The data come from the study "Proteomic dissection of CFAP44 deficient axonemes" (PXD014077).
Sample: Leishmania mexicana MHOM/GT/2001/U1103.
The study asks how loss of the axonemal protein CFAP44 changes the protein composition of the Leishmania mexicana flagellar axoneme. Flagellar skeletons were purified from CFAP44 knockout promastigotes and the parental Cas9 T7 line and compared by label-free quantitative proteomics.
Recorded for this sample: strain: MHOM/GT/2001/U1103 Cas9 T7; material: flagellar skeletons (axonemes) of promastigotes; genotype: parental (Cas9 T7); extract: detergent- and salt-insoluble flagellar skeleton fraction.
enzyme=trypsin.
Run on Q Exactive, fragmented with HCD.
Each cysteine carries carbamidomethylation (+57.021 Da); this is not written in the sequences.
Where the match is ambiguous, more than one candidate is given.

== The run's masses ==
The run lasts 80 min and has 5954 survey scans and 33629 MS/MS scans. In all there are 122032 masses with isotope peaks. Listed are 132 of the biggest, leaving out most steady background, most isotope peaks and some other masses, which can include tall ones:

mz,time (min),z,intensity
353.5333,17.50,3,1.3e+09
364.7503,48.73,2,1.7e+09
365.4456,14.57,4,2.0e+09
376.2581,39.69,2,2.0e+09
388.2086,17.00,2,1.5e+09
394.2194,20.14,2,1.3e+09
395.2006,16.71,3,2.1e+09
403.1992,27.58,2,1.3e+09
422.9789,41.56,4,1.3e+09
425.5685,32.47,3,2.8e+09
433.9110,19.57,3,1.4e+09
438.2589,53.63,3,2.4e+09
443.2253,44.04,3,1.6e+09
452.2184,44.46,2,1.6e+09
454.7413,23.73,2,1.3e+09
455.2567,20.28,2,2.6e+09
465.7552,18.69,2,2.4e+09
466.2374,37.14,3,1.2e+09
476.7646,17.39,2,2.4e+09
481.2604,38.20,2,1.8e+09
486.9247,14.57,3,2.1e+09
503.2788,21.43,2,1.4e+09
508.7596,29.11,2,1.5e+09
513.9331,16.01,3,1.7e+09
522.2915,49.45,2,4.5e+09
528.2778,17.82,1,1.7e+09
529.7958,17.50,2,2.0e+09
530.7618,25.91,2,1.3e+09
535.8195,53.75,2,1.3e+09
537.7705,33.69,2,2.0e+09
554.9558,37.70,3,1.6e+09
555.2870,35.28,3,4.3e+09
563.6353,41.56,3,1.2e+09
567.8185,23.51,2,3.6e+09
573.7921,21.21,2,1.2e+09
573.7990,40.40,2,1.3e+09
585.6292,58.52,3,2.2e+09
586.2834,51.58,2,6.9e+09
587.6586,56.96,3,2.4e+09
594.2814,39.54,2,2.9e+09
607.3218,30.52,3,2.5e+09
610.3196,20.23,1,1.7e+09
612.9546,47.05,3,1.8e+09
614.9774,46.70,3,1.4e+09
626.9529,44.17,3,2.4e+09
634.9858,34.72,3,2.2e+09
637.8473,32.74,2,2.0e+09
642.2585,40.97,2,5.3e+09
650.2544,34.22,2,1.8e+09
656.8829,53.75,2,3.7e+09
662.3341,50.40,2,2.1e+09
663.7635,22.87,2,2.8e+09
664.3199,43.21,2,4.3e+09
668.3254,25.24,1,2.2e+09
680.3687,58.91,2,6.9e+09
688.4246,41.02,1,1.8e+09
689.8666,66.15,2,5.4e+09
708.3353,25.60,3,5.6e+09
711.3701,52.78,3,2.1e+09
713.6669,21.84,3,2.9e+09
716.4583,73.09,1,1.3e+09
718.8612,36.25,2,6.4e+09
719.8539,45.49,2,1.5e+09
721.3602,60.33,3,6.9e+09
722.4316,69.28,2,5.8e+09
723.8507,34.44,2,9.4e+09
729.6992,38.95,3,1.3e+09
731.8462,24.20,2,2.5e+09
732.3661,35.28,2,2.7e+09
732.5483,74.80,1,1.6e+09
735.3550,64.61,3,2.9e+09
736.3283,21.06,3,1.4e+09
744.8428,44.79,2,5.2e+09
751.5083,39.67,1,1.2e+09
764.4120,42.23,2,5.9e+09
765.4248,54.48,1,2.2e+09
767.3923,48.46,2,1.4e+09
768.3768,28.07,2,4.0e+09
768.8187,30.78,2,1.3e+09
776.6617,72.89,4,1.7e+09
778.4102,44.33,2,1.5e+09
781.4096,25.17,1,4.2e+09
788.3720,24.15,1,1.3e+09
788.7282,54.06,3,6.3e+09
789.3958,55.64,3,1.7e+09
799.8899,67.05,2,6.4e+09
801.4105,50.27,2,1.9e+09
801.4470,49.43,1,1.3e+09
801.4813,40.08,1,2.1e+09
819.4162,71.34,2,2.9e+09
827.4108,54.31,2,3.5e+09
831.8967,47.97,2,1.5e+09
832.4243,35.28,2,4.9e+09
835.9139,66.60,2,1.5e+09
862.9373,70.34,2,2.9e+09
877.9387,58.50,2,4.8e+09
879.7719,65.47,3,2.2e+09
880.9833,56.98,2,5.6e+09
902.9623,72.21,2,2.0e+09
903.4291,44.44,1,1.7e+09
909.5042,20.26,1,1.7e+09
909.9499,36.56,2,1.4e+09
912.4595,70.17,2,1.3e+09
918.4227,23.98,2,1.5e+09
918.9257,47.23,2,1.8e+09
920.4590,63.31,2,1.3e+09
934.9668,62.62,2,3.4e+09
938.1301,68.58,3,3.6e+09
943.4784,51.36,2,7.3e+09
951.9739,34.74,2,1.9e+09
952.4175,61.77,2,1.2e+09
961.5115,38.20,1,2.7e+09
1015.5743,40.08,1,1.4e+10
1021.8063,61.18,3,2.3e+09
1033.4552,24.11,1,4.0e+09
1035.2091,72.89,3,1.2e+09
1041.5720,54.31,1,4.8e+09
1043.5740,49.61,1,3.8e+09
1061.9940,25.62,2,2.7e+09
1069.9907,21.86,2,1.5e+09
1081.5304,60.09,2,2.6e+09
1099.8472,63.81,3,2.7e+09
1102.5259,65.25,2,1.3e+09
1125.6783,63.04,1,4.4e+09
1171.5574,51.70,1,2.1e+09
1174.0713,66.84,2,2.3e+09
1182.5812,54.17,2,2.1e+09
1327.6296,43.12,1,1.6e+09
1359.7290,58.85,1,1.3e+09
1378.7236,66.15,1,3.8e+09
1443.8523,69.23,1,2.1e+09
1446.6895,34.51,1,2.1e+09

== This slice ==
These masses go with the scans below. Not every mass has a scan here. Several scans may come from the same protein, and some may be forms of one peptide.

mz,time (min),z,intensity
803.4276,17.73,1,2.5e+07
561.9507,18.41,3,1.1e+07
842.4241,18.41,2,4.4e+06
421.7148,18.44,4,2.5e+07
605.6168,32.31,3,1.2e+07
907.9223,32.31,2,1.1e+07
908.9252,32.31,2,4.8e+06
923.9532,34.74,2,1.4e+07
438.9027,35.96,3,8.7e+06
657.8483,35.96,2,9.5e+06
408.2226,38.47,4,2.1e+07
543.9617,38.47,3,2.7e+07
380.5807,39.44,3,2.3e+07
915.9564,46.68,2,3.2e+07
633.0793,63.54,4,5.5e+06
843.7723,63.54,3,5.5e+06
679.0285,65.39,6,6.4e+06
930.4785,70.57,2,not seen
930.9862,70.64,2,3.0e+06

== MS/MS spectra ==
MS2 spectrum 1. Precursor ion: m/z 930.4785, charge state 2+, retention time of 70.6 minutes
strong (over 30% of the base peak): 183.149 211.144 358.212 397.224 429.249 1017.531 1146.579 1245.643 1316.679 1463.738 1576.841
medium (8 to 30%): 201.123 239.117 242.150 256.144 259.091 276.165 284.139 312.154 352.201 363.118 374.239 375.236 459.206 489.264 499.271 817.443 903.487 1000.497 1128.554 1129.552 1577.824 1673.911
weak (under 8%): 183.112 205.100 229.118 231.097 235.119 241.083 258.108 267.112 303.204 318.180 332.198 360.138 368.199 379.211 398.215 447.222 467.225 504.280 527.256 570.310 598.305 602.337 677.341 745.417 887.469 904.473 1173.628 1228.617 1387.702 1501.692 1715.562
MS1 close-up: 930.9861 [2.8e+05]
Peptide call: WPLFAVENGTLQEVTR - probable
Protein: Uncharacterized protein (LMXM_09_1510, E9AN04)
What each peak is:
183.112	int(VT-H2O)
183.149	int(PL-CO)
201.123	int(VT)
211.144	int(PL)
229.118	int(VE)
242.150	int(LQ)
256.144	a2
258.108	int(QE)
276.165	y2
284.139	b2
318.180	int(FAV)
332.198	int(LFA)
358.212	y3-NH3
375.236	y3
379.211	b3-H2O
397.224	b3
429.249	int(PLFA)
447.222	int(FAVE)
504.280	y4
745.417	y6
903.487	y8
1000.497	y9-NH3
1017.531	y9
1128.554	y10-H2O
1129.552	y10-NH3
1146.579	y10
1228.617	b11
1245.643	y11
1316.679	y12
1463.738	y13
1576.841	y14
1673.911	y15

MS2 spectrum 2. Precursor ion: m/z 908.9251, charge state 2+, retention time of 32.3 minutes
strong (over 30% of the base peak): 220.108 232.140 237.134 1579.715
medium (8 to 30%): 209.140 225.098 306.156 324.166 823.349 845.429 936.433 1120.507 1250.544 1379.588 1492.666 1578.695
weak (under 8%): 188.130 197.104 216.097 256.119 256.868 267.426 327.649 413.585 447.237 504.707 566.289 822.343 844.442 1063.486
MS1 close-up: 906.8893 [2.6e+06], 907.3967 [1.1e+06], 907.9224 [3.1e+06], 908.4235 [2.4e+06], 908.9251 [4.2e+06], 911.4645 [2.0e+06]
Peptide call: VHSLEEGQLSCEVDGR picked at isotope +2 - probable
Protein: Uncharacterized protein (LMXM_09_1510, E9AN04)
What each peak is:
197.104	int(HS-CO)
209.140	a2
225.098	int(HS)
232.140	y2
237.134	b2
306.156	b3-H2O
324.166	b3
566.289	b5
822.343	y7
823.349	y7 iso1
1063.486	y9
1120.507	y10
1578.695	y14

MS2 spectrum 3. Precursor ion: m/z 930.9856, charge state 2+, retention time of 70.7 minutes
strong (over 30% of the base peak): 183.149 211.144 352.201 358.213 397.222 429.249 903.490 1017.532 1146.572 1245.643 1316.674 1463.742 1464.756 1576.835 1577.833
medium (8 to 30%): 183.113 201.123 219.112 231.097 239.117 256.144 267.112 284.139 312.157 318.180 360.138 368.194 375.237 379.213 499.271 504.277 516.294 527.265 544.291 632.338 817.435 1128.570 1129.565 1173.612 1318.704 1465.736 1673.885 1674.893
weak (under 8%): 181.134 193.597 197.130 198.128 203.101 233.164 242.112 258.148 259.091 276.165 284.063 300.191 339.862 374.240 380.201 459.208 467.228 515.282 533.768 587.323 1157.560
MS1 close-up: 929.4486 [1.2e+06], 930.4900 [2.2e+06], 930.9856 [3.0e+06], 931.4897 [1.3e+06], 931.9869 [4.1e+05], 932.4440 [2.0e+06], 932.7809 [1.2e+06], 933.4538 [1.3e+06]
Peptide call: WPLFAVENGTLQEVTR picked at isotope +1 - secure
Protein: Uncharacterized protein (LMXM_09_1510, E9AN04)
What each peak is:
183.113	int(VT-H2O)
183.149	int(PL-CO)
201.123	int(VT)
211.144	int(PL)
219.112	int(FA)
256.144	a2
276.165	y2
284.139	b2
318.180	int(FAV)
358.213	y3-NH3
375.237	y3
379.213	b3-H2O
397.222	b3
429.249	int(PLFA)
504.277	y4
516.294	a4
544.291	b4
632.338	y5
903.490	y8
1017.532	y9
1128.570	y10-H2O
1129.565	y10-H2O iso1
1146.572	y10
1245.643	y11
1316.674	y12
1463.742	y13
1464.756	y13 iso1
1576.835	y14
1577.833	y14 iso1
1673.885	y15
1674.893	y15 iso1

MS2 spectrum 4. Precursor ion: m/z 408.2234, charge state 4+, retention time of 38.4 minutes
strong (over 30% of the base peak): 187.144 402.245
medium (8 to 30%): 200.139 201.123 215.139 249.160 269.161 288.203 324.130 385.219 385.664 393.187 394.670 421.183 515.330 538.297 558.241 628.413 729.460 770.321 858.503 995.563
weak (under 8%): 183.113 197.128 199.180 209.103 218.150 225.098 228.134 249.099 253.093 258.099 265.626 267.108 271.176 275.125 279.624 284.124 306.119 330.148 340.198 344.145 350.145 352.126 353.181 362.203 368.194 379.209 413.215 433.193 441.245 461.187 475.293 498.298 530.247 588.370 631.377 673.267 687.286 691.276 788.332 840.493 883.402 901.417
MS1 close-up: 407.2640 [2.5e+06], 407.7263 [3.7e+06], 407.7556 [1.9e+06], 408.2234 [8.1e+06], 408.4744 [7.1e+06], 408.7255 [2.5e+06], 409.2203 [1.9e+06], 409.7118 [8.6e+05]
Peptide call: TIPADHHETLLNLR - secure
Protein: Uncharacterized protein (LMXM_09_1510, E9AN04)
What each peak is:
187.144	a2
197.128	b2-H2O
200.139	int(LN-CO)
215.139	b2
225.098	int(DH-CO)
228.134	int(LN)
249.099	int(HE-H2O)
253.093	int(DH)
267.108	int(HE)
271.176	y2-NH3
275.125	int(HH)
284.124	int(PAD)
288.203	y2
324.130	int(ADH)
385.219	y3-NH3
402.245	y3
421.183	int(PADH)
461.187	int(ADHH)
498.298	y4-NH3
515.330	y4
558.241	int(PADHH)
628.413	y5
687.286	int(PADHHE)
729.460	y6
840.493	y7-H2O
858.503	y7
883.402	b8-H2O
901.417	b8
995.563	y8

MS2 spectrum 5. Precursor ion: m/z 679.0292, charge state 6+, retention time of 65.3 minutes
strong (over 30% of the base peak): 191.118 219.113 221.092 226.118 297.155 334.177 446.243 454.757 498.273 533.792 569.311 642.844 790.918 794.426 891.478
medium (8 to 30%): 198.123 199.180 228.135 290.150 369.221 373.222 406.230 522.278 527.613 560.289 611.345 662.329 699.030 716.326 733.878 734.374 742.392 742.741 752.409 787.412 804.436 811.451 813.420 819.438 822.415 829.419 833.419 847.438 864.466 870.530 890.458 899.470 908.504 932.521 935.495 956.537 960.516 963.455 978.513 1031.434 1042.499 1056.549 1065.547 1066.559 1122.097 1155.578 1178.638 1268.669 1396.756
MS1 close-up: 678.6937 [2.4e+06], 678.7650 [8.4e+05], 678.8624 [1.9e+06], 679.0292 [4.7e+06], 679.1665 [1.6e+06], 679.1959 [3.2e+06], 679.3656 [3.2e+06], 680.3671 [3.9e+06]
Peptide call: YGLISAAHNDLLKPPHIDSSLLMPQAFAASPPANRPTR picked at isotope +2 - secure
Protein: Uncharacterized protein (LMXM_09_1510, E9AN04)
What each peak is:
191.118	int(AF-CO)
198.123	int(PQ-CO)
219.113	int(AF)
221.092	b2
226.118	int(PQ)
290.150	int(AFA)
297.155	int(PQA)
334.177	b3
373.222	y3
406.230	y7²⁺
446.243	y8-NH3²⁺
454.757	y8²⁺
498.273	y9²⁺
527.613	y15³⁺
533.792	y10²⁺
569.311	y11²⁺
642.844	y12²⁺
733.878	y14-NH3²⁺
734.374	y14-NH3²⁺ iso1
742.392	y14²⁺
790.918	y15²⁺
794.426	y7-NH3
811.451	y7
813.420	b8
847.438	y16-H2O²⁺
864.466	b16²⁺
891.478	y8-NH3
908.504	y8
960.516	y18-H2O²⁺
978.513	b18²⁺
1042.499	b10
1056.549	y20²⁺
1065.547	b20²⁺
1122.097	b21²⁺
1155.578	b11
1178.638	b22²⁺
1268.669	b12
1396.756	b13

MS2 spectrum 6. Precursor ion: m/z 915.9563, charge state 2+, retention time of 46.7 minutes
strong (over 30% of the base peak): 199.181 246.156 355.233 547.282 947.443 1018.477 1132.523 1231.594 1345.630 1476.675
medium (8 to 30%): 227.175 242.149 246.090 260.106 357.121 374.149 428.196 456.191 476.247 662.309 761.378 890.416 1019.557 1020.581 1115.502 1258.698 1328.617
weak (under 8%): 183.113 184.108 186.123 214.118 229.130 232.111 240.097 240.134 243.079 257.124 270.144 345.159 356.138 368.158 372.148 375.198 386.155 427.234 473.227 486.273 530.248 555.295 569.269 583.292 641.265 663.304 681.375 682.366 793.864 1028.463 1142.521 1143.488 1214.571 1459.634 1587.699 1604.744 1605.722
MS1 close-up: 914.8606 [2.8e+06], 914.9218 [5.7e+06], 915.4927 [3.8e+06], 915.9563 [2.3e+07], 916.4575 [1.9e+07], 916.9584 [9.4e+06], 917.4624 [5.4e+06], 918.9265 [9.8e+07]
Peptide call: LLQMNVNAGEVDATEAR - secure
Protein: Uncharacterized protein (LMXM_09_1510, E9AN04)
What each peak is:
186.123	int(NV-CO)
199.181	a2
214.118	int(NV)
227.175	b2
229.130	y2-NH3
232.111	int(QM-CO)
242.149	int(LQ)
246.090	int(MN)
246.156	y2
260.106	int(QM)
345.159	int(MNV)
355.233	b3
372.148	int(NAGE)
374.149	int(QMN)
375.198	y3
476.247	y4
486.273	b4
547.282	y5
583.292	b5-NH3
662.309	y6
681.375	b6-H2O
761.378	y7
793.864	y15-H2O²⁺
890.416	y8
947.443	y9
1018.477	y10
1115.502	y11-NH3
1132.523	y11
1214.571	y12-NH3
1231.594	y12
1328.617	y13-NH3
1345.630	y13
1459.634	y14-NH3
1476.675	y14
1587.699	y15-NH3
1604.744	y15

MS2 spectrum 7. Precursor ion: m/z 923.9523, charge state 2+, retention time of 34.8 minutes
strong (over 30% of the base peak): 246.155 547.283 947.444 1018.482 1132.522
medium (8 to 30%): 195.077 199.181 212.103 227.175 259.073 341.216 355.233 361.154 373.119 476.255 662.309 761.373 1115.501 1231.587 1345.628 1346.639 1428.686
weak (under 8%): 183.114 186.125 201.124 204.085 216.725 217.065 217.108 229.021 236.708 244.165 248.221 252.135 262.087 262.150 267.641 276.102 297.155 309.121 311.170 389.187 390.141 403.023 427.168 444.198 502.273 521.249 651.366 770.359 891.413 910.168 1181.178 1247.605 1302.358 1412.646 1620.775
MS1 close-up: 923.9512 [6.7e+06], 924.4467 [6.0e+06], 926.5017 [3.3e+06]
Relative to scan 6, the neutral mass is about 15.99 Da heavier. Shared peaks include that scan's y5, y6, y7, y9, y10, y11, y12 and y13. Shifted by that mass: that scan's b4 to 502.273.
Peptide call: LLQM[Oxidation]NVNAGEVDATEAR - secure
Protein: Uncharacterized protein (LMXM_09_1510, E9AN04)
What each peak is:
199.181	a2
227.175	b2
246.155	y2
262.087	int(M[Oxidation]N)
276.102	int(QM[Oxidation])
355.233	b3
361.154	int(M[Oxidation]NV)
389.187	int(LQM[Oxidation])
390.141	int(QM[Oxidation]N)
502.273	b4
547.283	y5
662.309	y6
761.373	y7
947.444	y9
1018.482	y10
1115.501	y11-NH3
1132.522	y11
1231.587	y12
1345.628	y13
1346.639	y13 iso1

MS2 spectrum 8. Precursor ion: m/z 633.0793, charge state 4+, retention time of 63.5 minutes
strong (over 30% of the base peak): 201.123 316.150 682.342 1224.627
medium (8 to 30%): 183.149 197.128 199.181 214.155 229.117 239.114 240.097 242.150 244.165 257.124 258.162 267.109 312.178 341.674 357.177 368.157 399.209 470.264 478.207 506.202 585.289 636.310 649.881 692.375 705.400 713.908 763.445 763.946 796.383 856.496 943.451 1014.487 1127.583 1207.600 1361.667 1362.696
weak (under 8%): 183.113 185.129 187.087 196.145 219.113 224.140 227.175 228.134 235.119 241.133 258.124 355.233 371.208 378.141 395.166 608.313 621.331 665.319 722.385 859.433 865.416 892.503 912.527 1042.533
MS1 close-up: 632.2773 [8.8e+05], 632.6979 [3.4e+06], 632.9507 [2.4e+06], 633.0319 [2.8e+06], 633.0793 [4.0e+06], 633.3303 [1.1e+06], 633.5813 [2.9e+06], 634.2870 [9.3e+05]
Peptide call: SIDIQLIQQEHPIAFNPWSHR - secure
Protein: Uncharacterized protein (LMXM_09_1510, E9AN04)
What each peak is:
183.113	b2-H2O
185.129	int(IA)
199.181	int(LI-CO)
201.123	b2
214.155	int(IQ-CO)
219.113	int(AF)
227.175	int(LI)
229.117	int(ID)
235.119	int(HP)
239.114	int(EH-CO)
242.150	int(IQ)
257.124	int(QQ)
267.109	int(EH)
312.178	y2
316.150	b3
341.674	y5²⁺
355.233	int(IQL)
357.177	int(DIQ)
395.166	int(QEH)
399.209	y3
470.264	int(IDIQ)
585.289	y4
665.319	y5-NH3
682.342	y5
796.383	y6
865.416	y14-NH3²⁺
943.451	y7
1014.487	y8
1042.533	y17-NH3²⁺
1127.583	y9
1207.600	y10-NH3
1224.627	y10

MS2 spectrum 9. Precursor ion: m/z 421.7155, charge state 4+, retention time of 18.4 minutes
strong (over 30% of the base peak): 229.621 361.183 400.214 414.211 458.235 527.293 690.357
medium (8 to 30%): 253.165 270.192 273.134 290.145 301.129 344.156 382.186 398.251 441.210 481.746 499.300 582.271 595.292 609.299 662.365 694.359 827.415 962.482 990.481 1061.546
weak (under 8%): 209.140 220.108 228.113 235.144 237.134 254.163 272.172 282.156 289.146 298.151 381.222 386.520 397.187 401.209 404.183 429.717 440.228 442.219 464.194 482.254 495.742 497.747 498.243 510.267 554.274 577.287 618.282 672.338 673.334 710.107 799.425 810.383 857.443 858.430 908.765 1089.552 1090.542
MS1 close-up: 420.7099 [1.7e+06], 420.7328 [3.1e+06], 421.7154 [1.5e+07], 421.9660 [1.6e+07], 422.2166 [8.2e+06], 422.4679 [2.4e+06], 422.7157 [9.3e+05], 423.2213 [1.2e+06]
Peptide call: LRQEYHYVHPADR - secure
Protein: Uncharacterized protein (LMXM_09_1510, E9AN04)
What each peak is:
209.140	int(VH-CO)
229.621	y4²⁺
237.134	int(VH)
253.165	b2-NH3
270.192	b2
273.134	int(YH-CO)
289.146	y5-H2O²⁺
290.145	y2
298.151	y5²⁺
301.129	int(YH)
344.156	y3-NH3
361.183	y3
381.222	b3-NH3
386.520	y9³⁺
398.251	b3
414.211	b6²⁺
440.228	y4-H2O
441.210	y4-NH3
458.235	y4
464.194	int(YHY)
495.742	b7²⁺
497.747	y8²⁺
499.300	a4
510.267	b4-NH3
527.293	b4
577.287	y5-H2O
595.292	y5
662.365	a5
672.338	b5-H2O
673.334	b5-NH3
690.357	b5
694.359	y6
799.425	a6
810.383	b6-NH3
827.415	b6
962.482	a7
990.481	b7
1061.546	a8
1089.552	b8

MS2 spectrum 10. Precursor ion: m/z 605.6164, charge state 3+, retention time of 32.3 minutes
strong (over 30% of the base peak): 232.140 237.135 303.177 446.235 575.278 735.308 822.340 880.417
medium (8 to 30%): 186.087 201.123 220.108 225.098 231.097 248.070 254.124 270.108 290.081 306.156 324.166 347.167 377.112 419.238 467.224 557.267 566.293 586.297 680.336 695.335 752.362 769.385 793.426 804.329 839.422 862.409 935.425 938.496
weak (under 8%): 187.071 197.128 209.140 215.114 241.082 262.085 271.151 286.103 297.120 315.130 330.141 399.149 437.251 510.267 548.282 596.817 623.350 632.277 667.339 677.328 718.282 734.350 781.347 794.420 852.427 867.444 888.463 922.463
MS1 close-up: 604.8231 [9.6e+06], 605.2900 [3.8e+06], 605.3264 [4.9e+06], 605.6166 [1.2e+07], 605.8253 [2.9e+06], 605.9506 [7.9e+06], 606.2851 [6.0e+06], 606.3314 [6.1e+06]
Peptide call: VHSLEEGQLSCEVDGR - secure
Protein: Uncharacterized protein (LMXM_09_1510, E9AN04)
What each peak is:
186.087	int(GQ)
187.071	int(EG)
201.123	int(SL)
209.140	a2
215.114	y2-NH3
225.098	int(HS)
232.140	y2
237.135	b2
248.070	int(SC)
262.085	int(CE-CO)
290.081	int(CE)
297.120	int(EGQ-H2O)
306.156	b3-H2O
315.130	int(EGQ)
324.166	b3
330.141	y3-NH3
347.167	y3
377.112	int(SCE)
419.238	b4-H2O
437.251	b4
446.235	y4
467.224	int(HSLE)
548.282	b5-H2O
557.267	y5-H2O
566.293	b5
575.278	y5
667.339	a6
677.328	b6-H2O
695.335	b6
718.282	y6-NH3
734.350	b7-H2O
735.308	y6
752.362	b7
781.347	y14-NH3²⁺
804.329	y7-H2O
822.340	y7
862.409	b8-H2O
880.417	b8
935.425	y8

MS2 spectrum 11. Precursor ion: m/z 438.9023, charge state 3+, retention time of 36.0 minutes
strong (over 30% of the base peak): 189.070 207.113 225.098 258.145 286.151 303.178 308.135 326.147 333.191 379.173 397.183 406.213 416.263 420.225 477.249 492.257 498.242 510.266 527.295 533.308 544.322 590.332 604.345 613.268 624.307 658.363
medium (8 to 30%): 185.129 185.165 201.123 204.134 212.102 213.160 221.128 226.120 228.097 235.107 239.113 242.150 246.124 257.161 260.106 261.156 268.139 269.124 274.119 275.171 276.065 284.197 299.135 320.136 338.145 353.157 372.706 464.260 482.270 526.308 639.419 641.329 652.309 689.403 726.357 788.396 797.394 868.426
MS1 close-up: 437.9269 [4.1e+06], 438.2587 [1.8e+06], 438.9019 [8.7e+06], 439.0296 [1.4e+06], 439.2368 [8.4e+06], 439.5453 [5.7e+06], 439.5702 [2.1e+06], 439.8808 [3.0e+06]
Peptide call: SHTALFNQLQR - secure
Protein: Uncharacterized protein (LMXM_09_1510, E9AN04)
What each peak is:
185.129	int(AL)
225.098	b2
239.113	int(HT)
242.150	int(QL)
286.151	y2-NH3
303.178	y2
308.135	b3-H2O
326.147	b3
379.173	b4-H2O
397.183	b4
416.263	y3
482.270	a5
492.257	b5-H2O
510.266	b5
526.308	y4-H2O
527.295	y4-NH3
544.322	y4
658.363	y5
Further peaks fit a co-eluting peptide: GMVLAMQK, 2+, precursor 439.24. Ions: b2 189.070, y2 275.171, y3 406.213, y4 477.249, y5 590.332, y6 689.403

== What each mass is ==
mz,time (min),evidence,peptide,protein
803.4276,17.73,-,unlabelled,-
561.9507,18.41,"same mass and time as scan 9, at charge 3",LRQEYHYVHPADR,Uncharacterized protein (E9AN04)
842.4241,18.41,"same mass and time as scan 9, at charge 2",LRQEYHYVHPADR,Uncharacterized protein (E9AN04)
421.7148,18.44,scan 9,LRQEYHYVHPADR,Uncharacterized protein (E9AN04)
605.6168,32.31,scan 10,VHSLEEGQLSCEVDGR,Uncharacterized protein (E9AN04)
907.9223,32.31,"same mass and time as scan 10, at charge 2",VHSLEEGQLSCEVDGR,Uncharacterized protein (E9AN04)
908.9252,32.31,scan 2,VHSLEEGQLSCEVDGR picked at isotope +2,Uncharacterized protein (E9AN04)
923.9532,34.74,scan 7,LLQM[Oxidation]NVNAGEVDATEAR,Uncharacterized protein (E9AN04)
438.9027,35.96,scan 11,SHTALFNQLQR,Uncharacterized protein (E9AN04)
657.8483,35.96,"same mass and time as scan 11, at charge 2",SHTALFNQLQR,Uncharacterized protein (E9AN04)
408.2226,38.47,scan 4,TIPADHHETLLNLR,Uncharacterized protein (E9AN04)
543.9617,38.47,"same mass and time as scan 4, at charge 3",TIPADHHETLLNLR,Uncharacterized protein (E9AN04)
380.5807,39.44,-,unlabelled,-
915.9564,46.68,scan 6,LLQMNVNAGEVDATEAR,Uncharacterized protein (E9AN04)
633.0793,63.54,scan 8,SIDIQLIQQEHPIAFNPWSHR,Uncharacterized protein (E9AN04)
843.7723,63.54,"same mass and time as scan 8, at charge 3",SIDIQLIQQEHPIAFNPWSHR,Uncharacterized protein (E9AN04)
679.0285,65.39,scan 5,YGLISAAHNDLLKPPHIDSSLLMPQAFAASPPANRPTR picked at isotope +2,Uncharacterized protein (E9AN04)
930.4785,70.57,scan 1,WPLFAVENGTLQEVTR,Uncharacterized protein (E9AN04)
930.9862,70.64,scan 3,WPLFAVENGTLQEVTR picked at isotope +1,Uncharacterized protein (E9AN04)

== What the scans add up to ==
- Scans 1, 2, 3, 4, 5, 6, 7, 8, 9, 10 and 11: 8 peptides of Uncharacterized protein (LMXM_09_1510, E9AN04). These scans cover residues 58-74, 104-116, 124-161, 176-186, 328-364 and 403-432 of its 1544 residues.